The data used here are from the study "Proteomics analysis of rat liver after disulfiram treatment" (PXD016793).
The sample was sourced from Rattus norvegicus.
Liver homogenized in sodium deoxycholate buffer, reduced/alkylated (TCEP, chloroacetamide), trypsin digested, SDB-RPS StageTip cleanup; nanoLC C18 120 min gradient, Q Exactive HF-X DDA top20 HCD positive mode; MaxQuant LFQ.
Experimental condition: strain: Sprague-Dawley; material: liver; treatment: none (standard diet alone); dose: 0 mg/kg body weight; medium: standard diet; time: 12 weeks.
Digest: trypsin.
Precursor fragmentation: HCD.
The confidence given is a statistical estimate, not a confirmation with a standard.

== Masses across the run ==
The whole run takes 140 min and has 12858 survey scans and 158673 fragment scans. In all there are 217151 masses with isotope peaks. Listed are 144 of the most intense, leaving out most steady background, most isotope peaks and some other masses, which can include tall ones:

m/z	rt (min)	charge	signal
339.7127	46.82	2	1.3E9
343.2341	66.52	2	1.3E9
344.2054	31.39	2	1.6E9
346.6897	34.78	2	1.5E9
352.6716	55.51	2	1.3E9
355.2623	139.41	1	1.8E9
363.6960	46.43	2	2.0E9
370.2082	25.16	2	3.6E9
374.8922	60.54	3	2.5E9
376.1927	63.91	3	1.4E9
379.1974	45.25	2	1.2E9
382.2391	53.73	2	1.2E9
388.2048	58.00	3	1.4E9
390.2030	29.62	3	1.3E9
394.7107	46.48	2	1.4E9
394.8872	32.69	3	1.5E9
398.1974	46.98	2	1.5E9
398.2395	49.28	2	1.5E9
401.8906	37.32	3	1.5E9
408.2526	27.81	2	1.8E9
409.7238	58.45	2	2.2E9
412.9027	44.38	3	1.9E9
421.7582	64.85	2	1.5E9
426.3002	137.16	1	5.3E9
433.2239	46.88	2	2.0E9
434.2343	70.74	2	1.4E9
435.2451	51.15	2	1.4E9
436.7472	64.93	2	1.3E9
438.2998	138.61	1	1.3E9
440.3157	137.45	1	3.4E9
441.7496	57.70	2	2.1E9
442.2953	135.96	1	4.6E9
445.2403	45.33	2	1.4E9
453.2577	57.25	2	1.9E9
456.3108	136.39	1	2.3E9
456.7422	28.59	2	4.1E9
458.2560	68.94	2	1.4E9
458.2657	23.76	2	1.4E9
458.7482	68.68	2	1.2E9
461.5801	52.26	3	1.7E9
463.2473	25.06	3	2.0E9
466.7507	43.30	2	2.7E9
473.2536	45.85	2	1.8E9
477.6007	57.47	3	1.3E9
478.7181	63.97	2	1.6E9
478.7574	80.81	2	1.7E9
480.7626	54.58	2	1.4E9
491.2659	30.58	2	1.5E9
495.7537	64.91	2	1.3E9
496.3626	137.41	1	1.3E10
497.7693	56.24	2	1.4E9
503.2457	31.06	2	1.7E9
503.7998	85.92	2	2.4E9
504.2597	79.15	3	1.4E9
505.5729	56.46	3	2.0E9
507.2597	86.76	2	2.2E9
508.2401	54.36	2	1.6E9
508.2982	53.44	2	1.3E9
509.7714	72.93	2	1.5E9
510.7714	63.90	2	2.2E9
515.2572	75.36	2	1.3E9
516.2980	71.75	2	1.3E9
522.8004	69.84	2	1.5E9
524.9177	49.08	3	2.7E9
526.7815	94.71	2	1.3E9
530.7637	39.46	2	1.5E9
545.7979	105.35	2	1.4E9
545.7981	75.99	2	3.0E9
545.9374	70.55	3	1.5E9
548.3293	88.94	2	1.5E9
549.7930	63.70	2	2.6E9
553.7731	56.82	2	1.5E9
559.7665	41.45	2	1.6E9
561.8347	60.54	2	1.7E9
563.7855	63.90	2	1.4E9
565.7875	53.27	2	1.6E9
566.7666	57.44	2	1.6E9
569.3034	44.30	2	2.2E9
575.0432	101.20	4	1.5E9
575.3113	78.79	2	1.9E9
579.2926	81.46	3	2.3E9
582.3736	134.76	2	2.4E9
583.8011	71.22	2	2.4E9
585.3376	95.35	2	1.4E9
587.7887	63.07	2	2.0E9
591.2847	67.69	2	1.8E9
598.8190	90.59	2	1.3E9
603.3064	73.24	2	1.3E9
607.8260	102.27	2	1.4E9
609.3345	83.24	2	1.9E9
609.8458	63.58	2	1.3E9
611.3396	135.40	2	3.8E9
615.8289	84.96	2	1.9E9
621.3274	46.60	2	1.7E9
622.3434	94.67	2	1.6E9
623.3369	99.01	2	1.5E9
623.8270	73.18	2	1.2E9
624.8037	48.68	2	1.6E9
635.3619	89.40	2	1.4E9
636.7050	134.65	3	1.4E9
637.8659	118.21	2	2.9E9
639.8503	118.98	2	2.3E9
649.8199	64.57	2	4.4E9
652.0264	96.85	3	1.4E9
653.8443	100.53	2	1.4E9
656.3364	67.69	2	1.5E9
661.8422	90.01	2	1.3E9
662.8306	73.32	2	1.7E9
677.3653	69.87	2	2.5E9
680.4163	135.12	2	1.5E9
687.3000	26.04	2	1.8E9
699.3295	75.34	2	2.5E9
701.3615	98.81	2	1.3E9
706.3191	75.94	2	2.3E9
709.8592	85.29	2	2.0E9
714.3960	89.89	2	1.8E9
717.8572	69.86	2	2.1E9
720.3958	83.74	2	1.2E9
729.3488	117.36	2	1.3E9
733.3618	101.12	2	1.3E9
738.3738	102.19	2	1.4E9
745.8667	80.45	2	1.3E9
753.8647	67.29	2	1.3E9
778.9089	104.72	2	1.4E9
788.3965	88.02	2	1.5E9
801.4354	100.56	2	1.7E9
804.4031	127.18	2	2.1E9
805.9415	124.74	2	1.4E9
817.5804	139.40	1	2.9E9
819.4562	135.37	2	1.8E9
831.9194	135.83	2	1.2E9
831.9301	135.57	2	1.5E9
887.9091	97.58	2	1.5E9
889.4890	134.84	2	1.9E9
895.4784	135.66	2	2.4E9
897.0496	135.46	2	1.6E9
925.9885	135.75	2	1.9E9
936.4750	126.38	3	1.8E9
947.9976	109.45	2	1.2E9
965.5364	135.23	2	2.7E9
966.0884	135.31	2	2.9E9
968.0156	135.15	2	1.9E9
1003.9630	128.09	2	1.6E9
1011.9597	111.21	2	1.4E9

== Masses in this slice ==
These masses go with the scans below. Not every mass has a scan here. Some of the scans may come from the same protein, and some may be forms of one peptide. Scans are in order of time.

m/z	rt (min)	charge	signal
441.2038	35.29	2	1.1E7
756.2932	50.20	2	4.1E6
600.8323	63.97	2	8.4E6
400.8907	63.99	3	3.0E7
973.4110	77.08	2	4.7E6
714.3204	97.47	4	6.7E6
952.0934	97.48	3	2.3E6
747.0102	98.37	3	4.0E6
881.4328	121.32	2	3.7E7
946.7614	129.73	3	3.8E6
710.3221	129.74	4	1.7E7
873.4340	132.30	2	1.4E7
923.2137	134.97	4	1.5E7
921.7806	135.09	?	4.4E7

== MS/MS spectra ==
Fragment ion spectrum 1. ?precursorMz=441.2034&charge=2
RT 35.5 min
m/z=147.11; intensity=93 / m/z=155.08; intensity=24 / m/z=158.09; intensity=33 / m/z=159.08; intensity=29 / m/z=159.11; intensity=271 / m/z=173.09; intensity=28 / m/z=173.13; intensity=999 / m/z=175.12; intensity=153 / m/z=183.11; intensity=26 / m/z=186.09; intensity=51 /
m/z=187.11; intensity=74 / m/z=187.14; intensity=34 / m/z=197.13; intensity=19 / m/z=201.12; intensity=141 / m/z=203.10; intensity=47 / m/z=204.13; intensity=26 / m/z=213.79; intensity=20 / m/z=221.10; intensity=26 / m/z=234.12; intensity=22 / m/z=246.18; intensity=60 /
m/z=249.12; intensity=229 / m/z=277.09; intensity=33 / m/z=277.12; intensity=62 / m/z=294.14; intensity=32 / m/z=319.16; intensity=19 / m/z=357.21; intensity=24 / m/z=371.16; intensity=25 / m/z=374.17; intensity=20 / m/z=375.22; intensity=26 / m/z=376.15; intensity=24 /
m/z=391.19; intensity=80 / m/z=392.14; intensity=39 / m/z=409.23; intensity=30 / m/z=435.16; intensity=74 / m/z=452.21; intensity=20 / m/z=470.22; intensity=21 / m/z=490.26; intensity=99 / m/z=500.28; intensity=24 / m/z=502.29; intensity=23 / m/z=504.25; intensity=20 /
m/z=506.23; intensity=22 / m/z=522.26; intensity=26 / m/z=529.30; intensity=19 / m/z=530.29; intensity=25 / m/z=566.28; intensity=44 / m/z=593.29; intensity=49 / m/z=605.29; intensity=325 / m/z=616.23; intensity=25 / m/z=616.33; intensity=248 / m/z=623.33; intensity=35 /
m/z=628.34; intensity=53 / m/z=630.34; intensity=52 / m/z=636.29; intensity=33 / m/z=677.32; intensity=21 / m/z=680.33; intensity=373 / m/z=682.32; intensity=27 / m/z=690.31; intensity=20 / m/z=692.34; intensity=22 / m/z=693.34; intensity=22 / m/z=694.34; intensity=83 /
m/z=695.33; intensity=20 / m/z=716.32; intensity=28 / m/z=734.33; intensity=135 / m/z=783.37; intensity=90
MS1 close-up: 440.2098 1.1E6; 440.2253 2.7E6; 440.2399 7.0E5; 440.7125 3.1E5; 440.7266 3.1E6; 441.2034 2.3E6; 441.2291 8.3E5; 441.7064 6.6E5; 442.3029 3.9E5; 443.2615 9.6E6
Sequence: FEDVSER
Conf.: 99%
Source protein: Glutathione synthetase (Gss, P46413)
Assignments: 158.09 is y1-17, 175.12 is y1, 249.12 is a2, 277.12 is b2, 294.14 is y5-18(2+), 374.17 is y3-17, 391.19 is y3, 392.14 is b3, 490.26 is y4, 605.29 is y5, 716.32 is y6-18, 734.33 is y6

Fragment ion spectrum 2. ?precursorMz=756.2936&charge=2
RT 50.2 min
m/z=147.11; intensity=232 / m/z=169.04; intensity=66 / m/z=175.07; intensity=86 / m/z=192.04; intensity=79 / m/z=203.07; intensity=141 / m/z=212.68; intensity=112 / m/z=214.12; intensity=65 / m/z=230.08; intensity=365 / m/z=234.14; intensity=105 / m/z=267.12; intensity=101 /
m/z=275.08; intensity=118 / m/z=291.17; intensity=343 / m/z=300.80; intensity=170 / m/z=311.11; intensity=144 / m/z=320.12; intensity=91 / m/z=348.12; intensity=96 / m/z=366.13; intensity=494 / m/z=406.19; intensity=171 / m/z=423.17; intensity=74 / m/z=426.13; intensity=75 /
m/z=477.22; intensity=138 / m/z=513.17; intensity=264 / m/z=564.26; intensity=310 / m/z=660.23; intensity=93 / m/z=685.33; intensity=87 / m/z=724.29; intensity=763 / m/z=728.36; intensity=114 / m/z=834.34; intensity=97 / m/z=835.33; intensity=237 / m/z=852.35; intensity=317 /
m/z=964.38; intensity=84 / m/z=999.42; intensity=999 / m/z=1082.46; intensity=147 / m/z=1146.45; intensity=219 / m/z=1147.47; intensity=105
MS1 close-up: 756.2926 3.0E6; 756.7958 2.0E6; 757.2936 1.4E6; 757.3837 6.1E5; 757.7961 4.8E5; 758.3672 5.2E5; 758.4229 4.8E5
Sequence: SDYM(ox)FQC(cam)SADGSK
Conf.: 99%
Source protein: Glutathione synthetase (Gss, P46413)
Assignments: 147.11 is y1, 175.07 is a2, 203.07 is b2, 234.14 is y2, 291.17 is y3, 311.11 is int(YM(ox)), 348.12 is b3-18, 366.13 is b3, 406.19 is y4, 426.13 is int(DYM(ox)), 477.22 is y5, 513.17 is b4, 564.26 is y6, 660.23 is b5, 724.29 is y7, 834.34 is y8-18, 835.33 is y8-17, 852.35 is y8, 999.42 is y9, 1082.46 is y10-64, 1146.45 is y10

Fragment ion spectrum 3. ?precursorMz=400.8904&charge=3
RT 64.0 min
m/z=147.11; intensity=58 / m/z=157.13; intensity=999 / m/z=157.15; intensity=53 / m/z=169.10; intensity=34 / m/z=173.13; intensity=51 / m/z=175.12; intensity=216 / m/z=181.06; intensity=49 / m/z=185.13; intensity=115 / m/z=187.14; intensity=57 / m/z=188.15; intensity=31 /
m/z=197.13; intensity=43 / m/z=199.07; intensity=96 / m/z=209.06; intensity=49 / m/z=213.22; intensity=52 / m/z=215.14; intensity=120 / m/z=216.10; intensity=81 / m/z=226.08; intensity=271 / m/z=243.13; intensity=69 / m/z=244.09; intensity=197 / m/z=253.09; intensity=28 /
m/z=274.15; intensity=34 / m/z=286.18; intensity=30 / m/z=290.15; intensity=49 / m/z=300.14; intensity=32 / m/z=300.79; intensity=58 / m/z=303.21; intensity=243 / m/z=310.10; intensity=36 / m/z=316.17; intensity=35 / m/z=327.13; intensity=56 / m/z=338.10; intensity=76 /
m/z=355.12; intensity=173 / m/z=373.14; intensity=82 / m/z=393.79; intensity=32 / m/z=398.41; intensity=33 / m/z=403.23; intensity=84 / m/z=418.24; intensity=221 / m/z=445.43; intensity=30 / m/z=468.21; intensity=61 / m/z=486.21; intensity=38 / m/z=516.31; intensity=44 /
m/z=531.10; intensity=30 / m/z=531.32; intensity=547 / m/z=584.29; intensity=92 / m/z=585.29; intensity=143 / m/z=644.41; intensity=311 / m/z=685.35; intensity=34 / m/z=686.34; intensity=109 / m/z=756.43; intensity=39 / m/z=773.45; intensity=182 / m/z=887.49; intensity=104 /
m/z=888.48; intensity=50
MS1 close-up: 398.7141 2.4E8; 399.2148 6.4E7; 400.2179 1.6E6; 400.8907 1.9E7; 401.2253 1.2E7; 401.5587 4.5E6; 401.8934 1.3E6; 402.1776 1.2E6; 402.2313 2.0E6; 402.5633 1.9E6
Sequence: AIENELLDRK
Conf.: 99%
Source protein: Glutathione synthetase (Gss, P46413)
Assignments: 147.11 is y1, 157.13 is a2, 185.13 is b2, 215.14 is int(IE-28), 216.10 is int(EN-28), 226.08 is int(EN-18), 243.13 is int(IE), 244.09 is int(EN), 286.18 is y2-17, 303.21 is y2, 355.12 is int(ENE-18), 373.14 is int(ENE), 418.24 is y3, 531.32 is y4, 644.41 is y5, 756.43 is y6-17, 773.45 is y6, 887.49 is y7

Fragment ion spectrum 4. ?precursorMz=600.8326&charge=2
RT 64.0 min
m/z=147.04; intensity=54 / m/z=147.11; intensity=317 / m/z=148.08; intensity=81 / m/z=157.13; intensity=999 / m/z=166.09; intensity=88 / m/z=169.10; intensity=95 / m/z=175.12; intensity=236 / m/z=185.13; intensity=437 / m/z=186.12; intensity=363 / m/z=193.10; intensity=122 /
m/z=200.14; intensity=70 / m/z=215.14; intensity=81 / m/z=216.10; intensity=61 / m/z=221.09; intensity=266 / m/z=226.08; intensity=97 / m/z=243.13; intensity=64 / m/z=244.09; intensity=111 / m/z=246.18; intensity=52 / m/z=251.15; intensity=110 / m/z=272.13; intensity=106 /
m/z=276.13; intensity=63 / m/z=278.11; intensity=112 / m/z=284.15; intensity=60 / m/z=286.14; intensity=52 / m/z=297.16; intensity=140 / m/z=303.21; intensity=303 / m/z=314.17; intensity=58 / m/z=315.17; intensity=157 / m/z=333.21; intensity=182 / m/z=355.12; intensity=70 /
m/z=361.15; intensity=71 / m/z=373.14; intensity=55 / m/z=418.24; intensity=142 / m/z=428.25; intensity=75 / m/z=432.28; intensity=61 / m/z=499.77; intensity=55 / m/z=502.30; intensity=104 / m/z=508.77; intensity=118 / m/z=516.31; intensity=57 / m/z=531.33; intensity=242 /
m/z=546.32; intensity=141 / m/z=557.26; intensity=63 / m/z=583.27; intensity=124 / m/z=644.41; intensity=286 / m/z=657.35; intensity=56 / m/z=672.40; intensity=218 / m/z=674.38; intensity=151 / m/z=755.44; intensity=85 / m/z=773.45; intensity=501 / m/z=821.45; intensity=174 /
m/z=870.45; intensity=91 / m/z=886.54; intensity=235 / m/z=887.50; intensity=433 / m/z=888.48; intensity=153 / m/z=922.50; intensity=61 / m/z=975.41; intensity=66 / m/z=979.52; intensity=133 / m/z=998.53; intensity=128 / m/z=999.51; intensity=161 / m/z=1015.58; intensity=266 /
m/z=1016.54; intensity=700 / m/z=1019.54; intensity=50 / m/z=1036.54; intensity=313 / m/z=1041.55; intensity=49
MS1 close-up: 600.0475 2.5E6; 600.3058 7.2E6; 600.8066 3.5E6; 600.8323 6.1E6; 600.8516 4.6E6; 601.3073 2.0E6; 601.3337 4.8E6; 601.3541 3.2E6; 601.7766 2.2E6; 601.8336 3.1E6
The same neutral mass as scan 3, at another charge and at about the same time. The peaks in common include scan 3's b2, y1, y2, y3, y4, y5, y6 and y7.
Sequence: AIENELLDRK
Conf.: 99%
Source protein: Glutathione synthetase (Gss, P46413)
Assignments: 147.11 is y1, 157.13 is a2, 185.13 is b2, 215.14 is int(IE-28), 216.10 is int(EN-28), 226.08 is int(EN-18), 243.13 is int(IE), 244.09 is int(EN), 272.13 is int(DR), 303.21 is y2, 314.17 is b3, 355.12 is int(ENE-18), 373.14 is int(ENE), 418.24 is y3, 499.77 is y8-18(2+), 508.77 is y8(2+), 531.33 is y4, 557.26 is b5, 644.41 is y5, 755.44 is y6-18, 773.45 is y6, 887.50 is y7, 998.53 is y8-18, 999.51 is y8-17, 1016.54 is y8, 1036.54 is b9-18
Apparently also in the isolation window: YGGTFQNVSVK, 2+, precursor 600.31. Ions: 221.09 is b2, 246.18 is y2, 278.11 is b3, 333.21 is y3, 432.28 is y4, 546.32 is y5, 674.38 is y6, 821.45 is y7, 922.50 is y8, 979.52 is y9

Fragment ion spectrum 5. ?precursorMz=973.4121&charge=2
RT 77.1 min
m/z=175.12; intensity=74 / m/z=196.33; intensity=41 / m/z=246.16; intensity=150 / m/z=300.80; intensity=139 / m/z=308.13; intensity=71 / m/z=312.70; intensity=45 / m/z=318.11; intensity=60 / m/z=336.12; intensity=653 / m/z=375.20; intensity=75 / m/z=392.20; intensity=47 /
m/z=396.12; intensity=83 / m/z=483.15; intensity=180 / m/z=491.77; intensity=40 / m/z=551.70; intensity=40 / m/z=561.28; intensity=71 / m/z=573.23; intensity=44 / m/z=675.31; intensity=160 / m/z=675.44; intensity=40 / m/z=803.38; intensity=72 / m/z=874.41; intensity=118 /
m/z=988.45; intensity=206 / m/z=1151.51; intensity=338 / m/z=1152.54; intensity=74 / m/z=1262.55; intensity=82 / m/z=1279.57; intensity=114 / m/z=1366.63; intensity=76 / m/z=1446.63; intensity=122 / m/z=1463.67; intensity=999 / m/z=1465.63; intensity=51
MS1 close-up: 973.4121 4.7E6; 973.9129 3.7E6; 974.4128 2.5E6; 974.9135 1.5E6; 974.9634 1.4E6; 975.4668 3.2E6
Sequence: DGYM(ox)PSQYNAQNWEAR
Conf.: 99%
Source protein: Glutathione synthetase (Gss, P46413)
Assignments: 175.12 is y1, 246.16 is y2, 308.13 is a3, 318.11 is b3-18, 336.12 is b3, 375.20 is y3, 483.15 is b4, 561.28 is y4, 675.31 is y5, 803.38 is y6, 874.41 is y7, 988.45 is y8, 1151.51 is y9, 1262.55 is y10-17, 1279.57 is y10, 1366.63 is y11, 1446.63 is y12-17, 1463.67 is y12

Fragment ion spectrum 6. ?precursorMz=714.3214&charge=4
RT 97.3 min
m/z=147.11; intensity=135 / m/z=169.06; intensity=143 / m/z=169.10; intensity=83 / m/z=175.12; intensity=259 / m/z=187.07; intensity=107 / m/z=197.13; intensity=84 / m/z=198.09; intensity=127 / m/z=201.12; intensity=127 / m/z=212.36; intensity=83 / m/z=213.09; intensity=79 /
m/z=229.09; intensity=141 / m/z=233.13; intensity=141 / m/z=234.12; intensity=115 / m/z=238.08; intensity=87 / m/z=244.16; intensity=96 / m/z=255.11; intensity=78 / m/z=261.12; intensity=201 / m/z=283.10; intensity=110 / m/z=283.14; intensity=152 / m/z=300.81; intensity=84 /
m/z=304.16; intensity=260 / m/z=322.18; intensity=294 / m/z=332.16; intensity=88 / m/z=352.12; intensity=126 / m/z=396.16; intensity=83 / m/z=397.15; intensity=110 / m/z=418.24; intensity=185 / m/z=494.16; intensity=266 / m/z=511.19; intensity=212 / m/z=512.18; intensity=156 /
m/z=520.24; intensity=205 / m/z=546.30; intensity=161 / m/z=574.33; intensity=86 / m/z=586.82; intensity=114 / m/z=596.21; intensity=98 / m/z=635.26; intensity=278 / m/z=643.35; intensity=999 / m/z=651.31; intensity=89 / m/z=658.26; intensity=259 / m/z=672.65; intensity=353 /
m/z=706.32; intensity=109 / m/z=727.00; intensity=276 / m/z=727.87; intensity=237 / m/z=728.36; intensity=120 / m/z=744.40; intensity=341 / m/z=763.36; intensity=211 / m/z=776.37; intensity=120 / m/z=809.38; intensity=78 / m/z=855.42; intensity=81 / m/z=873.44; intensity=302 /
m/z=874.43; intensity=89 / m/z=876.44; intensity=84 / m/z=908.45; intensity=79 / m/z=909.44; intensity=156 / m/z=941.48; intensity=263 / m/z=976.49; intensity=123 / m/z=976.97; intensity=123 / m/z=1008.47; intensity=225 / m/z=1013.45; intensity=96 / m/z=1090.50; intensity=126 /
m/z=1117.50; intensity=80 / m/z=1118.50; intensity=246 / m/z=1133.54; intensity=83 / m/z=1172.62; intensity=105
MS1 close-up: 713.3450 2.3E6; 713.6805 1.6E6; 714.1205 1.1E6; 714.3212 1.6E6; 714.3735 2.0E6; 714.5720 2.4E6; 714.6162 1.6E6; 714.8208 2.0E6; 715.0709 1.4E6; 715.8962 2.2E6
Sequence: EGGGNNFYGEEM(ox)VHALEQLKDSEER
Conf.: 90%
Source protein: Glutathione synthetase (Gss, P46413)
Assignments: 169.06 is b2-18, 175.12 is y1, 187.07 is b2, 229.09 is int(GGN), 283.10 is b4-18, 304.16 is y2, 397.15 is b5-18, 511.19 is b6-18, 512.18 is b6-17, 520.24 is y4, 635.26 is y5, 658.26 is b7-18, 672.65 is y17(3+), 727.00 is y18(3+), 727.87 is y12(2+), 763.36 is y6, 876.44 is y7, 1008.47 is y17(2+), 1133.54 is y9
Apparently also in the isolation window: YPAPVTSLKPRPDGTWDVETPQGSVR, 4+, precursor 714.12. Ions: 261.12 is b2, 332.16 is b3, 418.24 is y4, 546.30 is y5, 643.35 is y6, 744.40 is y7, 873.44 is y8

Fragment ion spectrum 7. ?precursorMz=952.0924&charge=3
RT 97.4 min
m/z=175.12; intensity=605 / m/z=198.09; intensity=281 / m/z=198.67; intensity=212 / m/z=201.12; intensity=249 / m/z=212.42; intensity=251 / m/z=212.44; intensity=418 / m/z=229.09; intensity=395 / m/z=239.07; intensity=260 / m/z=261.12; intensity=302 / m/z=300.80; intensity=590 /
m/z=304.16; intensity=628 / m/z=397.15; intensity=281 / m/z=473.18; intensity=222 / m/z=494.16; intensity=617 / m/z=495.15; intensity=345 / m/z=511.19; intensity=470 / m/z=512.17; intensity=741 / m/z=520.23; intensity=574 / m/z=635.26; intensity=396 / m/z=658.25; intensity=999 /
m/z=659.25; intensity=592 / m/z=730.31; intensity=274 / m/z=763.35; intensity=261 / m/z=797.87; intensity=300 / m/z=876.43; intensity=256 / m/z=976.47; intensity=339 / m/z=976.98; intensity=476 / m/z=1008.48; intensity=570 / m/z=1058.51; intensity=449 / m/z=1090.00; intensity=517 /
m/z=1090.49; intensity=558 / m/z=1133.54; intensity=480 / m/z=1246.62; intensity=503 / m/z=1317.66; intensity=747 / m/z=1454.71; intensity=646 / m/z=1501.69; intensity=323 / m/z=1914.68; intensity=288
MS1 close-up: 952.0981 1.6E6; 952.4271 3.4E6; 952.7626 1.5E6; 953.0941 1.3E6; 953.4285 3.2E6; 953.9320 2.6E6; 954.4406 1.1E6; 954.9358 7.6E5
Same neutral mass as scan 6, at another charge and at about the same time. The peaks in common include scan 6's y1, y2, y4, y5, y6, y7, y9 and y17(2+).
Sequence: EGGGNNFYGEEM(ox)VHALEQLKDSEER
Conf.: 99%
Source protein: Glutathione synthetase (Gss, P46413)
Assignments: 175.12 is y1, 229.09 is int(NN), 304.16 is y2, 397.15 is b5-18, 511.19 is b6-18, 512.17 is b6-17, 520.23 is y4, 635.26 is y5, 658.25 is b7-18, 659.25 is b7-17, 763.35 is y6, 876.43 is y7, 976.47 is y17-64(2+), 1008.48 is y17(2+), 1090.00 is y18(2+), 1133.54 is y9, 1246.62 is y10, 1317.66 is y11, 1454.71 is y12

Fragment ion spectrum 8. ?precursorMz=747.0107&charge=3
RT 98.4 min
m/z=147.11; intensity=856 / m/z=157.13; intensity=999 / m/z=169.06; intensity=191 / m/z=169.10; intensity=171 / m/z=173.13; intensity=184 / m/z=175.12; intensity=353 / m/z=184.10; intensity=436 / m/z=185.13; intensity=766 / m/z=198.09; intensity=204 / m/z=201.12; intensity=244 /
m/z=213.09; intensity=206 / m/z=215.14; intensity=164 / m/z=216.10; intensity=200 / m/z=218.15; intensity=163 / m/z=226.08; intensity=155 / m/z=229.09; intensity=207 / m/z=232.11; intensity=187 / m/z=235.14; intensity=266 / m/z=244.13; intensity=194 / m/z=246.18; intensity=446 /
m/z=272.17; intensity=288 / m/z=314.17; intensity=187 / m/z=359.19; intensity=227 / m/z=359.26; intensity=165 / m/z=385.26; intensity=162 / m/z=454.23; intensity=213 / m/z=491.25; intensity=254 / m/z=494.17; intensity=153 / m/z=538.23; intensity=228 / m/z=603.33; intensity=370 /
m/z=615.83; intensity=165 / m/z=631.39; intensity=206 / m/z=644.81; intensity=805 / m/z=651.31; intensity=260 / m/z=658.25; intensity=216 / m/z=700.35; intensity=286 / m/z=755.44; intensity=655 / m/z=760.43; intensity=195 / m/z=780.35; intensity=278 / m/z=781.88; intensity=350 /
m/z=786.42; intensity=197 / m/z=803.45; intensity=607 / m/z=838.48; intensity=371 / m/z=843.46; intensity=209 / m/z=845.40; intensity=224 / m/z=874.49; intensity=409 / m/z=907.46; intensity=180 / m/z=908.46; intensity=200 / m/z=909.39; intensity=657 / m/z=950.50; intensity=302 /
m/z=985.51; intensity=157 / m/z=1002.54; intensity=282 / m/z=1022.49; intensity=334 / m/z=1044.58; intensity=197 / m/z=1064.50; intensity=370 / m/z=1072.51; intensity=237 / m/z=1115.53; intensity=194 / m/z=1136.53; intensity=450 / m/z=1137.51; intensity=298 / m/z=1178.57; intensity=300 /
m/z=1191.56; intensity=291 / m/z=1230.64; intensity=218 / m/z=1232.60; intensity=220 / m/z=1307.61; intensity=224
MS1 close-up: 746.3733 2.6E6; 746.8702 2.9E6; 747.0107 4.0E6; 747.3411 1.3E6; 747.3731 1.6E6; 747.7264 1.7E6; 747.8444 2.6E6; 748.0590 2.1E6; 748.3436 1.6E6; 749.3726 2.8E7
Sequence: EGGGNNFYGEEM(ox)VHALEQLK at M+1
Conf.: 60%
Source protein: Glutathione synthetase (Gss, P46413), if the peptide is right
Assignments: 147.11 is y1, 169.06 is b2-18, 216.10 is a3, 226.08 is b3-18, 658.25 is b7-18, 700.35 is y12(2+), 781.88 is y13(2+), 838.48 is y7

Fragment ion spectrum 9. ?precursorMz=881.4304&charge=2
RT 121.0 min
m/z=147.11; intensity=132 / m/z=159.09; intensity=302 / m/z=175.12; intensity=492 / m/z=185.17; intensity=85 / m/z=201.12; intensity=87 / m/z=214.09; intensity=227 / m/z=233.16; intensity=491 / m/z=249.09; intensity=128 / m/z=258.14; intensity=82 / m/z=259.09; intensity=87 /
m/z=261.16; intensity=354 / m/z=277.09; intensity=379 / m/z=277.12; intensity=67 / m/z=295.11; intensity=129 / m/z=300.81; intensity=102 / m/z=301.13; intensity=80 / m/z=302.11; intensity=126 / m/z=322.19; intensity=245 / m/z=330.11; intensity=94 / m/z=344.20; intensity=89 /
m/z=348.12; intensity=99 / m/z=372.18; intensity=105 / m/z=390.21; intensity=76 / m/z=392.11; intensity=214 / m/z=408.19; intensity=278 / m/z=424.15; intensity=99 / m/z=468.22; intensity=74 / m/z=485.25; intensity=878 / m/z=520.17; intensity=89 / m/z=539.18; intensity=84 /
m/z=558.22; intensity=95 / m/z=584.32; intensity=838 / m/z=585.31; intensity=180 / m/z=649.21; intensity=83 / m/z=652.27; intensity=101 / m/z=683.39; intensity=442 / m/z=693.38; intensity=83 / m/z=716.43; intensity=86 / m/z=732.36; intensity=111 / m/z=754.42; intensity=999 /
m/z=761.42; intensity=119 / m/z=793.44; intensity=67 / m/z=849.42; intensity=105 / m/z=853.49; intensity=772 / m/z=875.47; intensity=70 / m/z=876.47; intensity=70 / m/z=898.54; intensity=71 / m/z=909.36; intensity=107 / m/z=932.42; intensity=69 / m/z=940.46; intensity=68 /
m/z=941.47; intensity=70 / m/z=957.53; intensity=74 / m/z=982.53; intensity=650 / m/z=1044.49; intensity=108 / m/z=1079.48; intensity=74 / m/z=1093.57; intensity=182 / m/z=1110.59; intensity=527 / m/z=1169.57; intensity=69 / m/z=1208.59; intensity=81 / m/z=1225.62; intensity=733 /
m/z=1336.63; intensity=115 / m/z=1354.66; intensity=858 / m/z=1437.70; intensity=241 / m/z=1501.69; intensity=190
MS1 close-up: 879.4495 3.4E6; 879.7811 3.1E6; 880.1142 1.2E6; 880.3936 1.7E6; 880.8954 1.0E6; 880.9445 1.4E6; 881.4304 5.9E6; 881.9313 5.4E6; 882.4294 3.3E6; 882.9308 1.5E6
Sequence: LFM(ox)EDQEVAVVYFR
Conf.: 99%
Source protein: Glutathione synthetase (Gss, P46413)
Assignments: 175.12 is y1, 233.16 is a2, 249.09 is int(M(ox)E-28), 261.16 is b2, 277.09 is int(M(ox)E), 295.11 is int(FM(ox)), 322.19 is y2, 344.20 is b3-64, 392.11 is int(M(ox)ED), 408.19 is b3, 424.15 is int(FM(ox)E), 468.22 is y3-17, 485.25 is y3, 520.17 is int(M(ox)EDQ), 539.18 is int(FM(ox)ED), 584.32 is y4, 652.27 is b5, 683.39 is y5, 754.42 is y6, 853.49 is y7, 909.36 is b7, 982.53 is y8, 1079.48 is b9, 1093.57 is y9-17, 1110.59 is y9, 1208.59 is y10-17, 1225.62 is y10, 1354.66 is y11, 1437.70 is y12-64, 1501.69 is y12

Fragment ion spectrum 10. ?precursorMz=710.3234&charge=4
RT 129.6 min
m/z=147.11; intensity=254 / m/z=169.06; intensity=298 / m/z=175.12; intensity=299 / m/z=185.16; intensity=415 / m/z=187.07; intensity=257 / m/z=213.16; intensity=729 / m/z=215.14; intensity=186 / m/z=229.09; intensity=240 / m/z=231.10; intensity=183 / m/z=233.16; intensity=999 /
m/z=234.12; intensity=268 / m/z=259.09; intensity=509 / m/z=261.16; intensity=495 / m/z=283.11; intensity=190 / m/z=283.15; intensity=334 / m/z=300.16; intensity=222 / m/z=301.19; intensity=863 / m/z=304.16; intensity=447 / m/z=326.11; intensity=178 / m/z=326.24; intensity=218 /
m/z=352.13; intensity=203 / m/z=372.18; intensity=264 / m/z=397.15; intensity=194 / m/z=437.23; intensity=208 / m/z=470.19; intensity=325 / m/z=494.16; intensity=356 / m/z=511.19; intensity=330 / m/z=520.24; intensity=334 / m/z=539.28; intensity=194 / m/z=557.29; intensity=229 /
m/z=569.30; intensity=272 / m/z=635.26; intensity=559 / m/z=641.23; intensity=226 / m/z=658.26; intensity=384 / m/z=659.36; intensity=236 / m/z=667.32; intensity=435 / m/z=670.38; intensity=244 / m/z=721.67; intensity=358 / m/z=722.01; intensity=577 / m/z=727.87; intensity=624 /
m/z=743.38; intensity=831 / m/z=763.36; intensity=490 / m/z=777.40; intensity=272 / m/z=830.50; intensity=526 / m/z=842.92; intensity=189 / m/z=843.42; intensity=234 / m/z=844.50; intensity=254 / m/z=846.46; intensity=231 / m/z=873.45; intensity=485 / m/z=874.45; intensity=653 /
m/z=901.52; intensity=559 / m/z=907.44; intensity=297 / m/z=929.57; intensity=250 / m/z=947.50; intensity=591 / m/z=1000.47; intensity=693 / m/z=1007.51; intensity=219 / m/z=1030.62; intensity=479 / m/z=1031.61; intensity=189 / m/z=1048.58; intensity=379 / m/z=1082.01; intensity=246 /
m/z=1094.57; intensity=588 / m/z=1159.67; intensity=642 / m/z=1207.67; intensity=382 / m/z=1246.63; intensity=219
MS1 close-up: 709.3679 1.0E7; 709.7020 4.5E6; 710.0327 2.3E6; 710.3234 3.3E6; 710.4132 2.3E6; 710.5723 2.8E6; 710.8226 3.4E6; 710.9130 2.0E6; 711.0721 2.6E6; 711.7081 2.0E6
Against scan 7, the neutral mass is about 15.99 Da lighter. The peaks in common include that scan's y1, y2, y4, y5, y6 and y10. Moved by the same mass, divided by the ion's charge: scan 7's y17(2+) to 1000.47, y18(2+) to 1082.01.
Sequence: EGGGNNFYGEEMVHALEQLKDSEER
Conf.: 99%
Source protein: Glutathione synthetase (Gss, P46413)
Assignments: 169.06 is b2-18, 175.12 is y1, 187.07 is b2, 229.09 is int(GGN), 283.11 is b4-18, 304.16 is y2, 397.15 is b5-18, 511.19 is b6-18, 520.24 is y4, 635.26 is y5, 658.26 is b7-18, 667.32 is y17(3+), 721.67 is y18(3+), 722.01 is y18(3+) 13C, 727.87 is y12(2+), 763.36 is y6, 777.40 is y13(2+), 842.92 is y14(2+), 843.42 is y14(2+) 13C, 907.44 is y15(2+), 1000.47 is y17(2+), 1082.01 is y18(2+), 1246.63 is y10
Apparently also in the isolation window: SGLGELILPENEPGSSIMPGK, 3+, precursor 709.03. Ions: 147.11 is y1, 301.19 is y3, 557.29 is b6, 670.38 is b7, 873.45 is y9

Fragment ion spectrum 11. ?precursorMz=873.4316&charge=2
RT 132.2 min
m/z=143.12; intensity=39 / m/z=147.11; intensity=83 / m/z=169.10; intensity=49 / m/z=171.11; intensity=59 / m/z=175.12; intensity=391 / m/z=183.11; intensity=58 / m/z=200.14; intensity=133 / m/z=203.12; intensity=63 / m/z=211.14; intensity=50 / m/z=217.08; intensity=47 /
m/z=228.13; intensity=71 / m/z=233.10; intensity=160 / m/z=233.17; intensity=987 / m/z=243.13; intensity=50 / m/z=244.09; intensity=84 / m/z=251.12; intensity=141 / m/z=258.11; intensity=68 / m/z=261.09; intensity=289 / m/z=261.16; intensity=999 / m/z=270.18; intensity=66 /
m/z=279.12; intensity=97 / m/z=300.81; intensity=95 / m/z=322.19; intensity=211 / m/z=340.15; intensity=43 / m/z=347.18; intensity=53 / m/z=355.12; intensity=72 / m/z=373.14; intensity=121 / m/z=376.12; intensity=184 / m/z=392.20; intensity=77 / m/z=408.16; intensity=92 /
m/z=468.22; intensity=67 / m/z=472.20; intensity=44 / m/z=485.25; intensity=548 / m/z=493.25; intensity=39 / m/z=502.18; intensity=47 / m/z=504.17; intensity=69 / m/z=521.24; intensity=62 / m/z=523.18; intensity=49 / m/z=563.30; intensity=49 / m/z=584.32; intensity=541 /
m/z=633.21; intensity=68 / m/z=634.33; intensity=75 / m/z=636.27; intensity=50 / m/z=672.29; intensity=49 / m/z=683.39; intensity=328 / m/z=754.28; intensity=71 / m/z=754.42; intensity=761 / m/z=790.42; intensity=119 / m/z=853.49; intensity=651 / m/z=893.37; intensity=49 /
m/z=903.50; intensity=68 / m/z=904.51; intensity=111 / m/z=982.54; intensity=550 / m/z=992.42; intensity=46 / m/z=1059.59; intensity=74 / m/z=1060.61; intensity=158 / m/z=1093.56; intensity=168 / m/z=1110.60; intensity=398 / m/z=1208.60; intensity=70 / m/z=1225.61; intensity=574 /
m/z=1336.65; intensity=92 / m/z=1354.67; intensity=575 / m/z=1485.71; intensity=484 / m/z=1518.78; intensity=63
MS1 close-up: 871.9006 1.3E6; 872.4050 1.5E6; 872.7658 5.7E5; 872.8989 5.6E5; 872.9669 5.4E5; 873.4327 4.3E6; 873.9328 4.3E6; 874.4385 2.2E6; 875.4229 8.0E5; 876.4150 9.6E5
Relative to scan 9, the neutral mass is about 16.00 Da lighter. Recurring here: scan 9's y4, y5, y6, y7, y8, y9, y10 and y11. Shifted by that mass: scan 9's b3 to 392.20, b5 to 636.27, b7 to 893.37, y12 to 1485.71.
Sequence: LFMEDQEVAVVYFR
Conf.: 99%
Source protein: Glutathione synthetase (Gss, P46413)
Assignments: 143.12 is int(VA-28), 171.11 is int(VA), 175.12 is y1, 233.10 is int(ME-28), 233.17 is a2, 244.09 is int(DQ), 251.12 is int(FM-28), 258.11 is int(QE), 261.09 is int(ME), 261.16 is b2, 270.18 is int(VAV), 279.12 is int(FM), 322.19 is y2, 355.12 is int(EDQ-18), 373.14 is int(EDQ), 376.12 is int(MED), 392.20 is b3, 408.16 is int(FME), 468.22 is y3-17, 472.20 is int(DQEV), 485.25 is y3, 493.25 is a4, 502.18 is int(EDQE), 504.17 is int(MEDQ), 521.24 is b4, 523.18 is int(FMED), 584.32 is y4, 636.27 is b5, 683.39 is y5, 754.42 is y6, 853.49 is y7, 893.37 is b7, 982.54 is y8, 1093.56 is y9-17, 1110.60 is y9, 1208.60 is y10-17, 1225.61 is y10, 1336.65 is y11-18, 1354.67 is y11, 1485.71 is y12

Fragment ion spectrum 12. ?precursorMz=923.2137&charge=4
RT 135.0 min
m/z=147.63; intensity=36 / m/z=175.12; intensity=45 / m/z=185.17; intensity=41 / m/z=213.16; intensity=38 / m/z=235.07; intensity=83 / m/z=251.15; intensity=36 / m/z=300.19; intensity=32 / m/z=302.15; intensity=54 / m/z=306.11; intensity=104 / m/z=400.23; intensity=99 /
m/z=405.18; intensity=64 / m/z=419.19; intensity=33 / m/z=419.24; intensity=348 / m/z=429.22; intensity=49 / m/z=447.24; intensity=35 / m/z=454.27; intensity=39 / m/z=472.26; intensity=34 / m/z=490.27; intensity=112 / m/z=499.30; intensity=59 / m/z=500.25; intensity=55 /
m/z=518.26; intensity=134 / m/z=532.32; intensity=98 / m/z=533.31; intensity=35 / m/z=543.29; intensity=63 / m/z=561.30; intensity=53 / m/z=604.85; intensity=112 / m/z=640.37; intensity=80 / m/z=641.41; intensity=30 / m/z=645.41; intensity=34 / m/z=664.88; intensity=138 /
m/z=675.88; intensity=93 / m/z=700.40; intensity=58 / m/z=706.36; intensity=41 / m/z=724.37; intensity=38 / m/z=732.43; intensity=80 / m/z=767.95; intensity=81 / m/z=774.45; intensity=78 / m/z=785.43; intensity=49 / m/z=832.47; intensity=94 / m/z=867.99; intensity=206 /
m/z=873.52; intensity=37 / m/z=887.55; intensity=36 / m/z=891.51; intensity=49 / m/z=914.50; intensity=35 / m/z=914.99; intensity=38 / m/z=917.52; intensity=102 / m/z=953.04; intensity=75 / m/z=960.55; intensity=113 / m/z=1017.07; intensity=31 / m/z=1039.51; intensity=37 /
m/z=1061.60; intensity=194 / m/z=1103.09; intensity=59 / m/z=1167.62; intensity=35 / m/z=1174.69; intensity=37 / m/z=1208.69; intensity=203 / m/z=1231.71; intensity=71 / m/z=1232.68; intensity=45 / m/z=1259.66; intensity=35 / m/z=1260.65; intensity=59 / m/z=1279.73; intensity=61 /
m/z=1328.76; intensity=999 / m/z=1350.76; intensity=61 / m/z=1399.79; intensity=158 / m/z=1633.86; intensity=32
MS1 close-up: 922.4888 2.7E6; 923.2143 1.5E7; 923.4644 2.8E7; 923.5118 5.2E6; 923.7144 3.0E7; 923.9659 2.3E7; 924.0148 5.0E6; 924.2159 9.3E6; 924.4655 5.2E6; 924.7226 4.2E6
Sequence: ATFAGLYSLDMGEEGDQAVAEALAAPSHFVLKPQR
Conf.: 99%
Source protein: Glutathione synthetase (Gss, P46413)
Assignments: 175.12 is y1, 302.15 is b3-18, 400.23 is y3, 543.29 is b6-18, 561.30 is b6, 604.85 is y10(2+), 640.37 is y11(2+), 641.41 is y5, 675.88 is y12(2+), 706.36 is b7-18, 724.37 is b7, 732.43 is y13(2+), 767.95 is y14(2+), 832.47 is y15(2+), 867.99 is y16(2+), 887.55 is y7, 917.52 is y17(2+), 953.04 is y18(2+), 1017.07 is y19(2+), 1039.51 is b10, 1103.09 is y21(2+), 1167.62 is y22(2+), 1208.69 is y10, 1260.65 is y24(2+), 1279.73 is y11, 1350.76 is y12

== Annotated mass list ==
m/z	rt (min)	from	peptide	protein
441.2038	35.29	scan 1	FEDVSER	Gss
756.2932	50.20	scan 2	SDYM(ox)FQC(cam)SADGSK	Gss
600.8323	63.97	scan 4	AIENELLDRK	Gss
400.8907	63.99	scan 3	AIENELLDRK	Gss
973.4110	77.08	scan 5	DGYM(ox)PSQYNAQNWEAR	Gss
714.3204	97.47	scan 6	EGGGNNFYGEEM(ox)VHALEQLKDSEER	Gss
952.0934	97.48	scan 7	EGGGNNFYGEEM(ox)VHALEQLKDSEER	Gss
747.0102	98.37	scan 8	EGGGNNFYGEEM(ox)VHALEQLK at M+1 (uncertain)	Gss, if the peptide is right
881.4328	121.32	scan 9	LFM(ox)EDQEVAVVYFR	Gss
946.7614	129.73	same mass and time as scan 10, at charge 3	EGGGNNFYGEEMVHALEQLKDSEER	Gss
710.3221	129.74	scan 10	EGGGNNFYGEEMVHALEQLKDSEER	Gss
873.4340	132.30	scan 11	LFMEDQEVAVVYFR	Gss
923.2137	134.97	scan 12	ATFAGLYSLDMGEEGDQAVAEALAAPSHFVLKPQR	Gss
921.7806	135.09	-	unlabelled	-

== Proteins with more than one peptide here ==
- Scans 1, 2, 3, 4, 5, 6, 7, 9, 10, 11 and 12: 7 peptides of Glutathione synthetase (Gss, P46413). These scans cover residues 126-138, 222-231, 239-245, 254-283 and 333-392 of its 474 residues. Scan 8 may belong here too.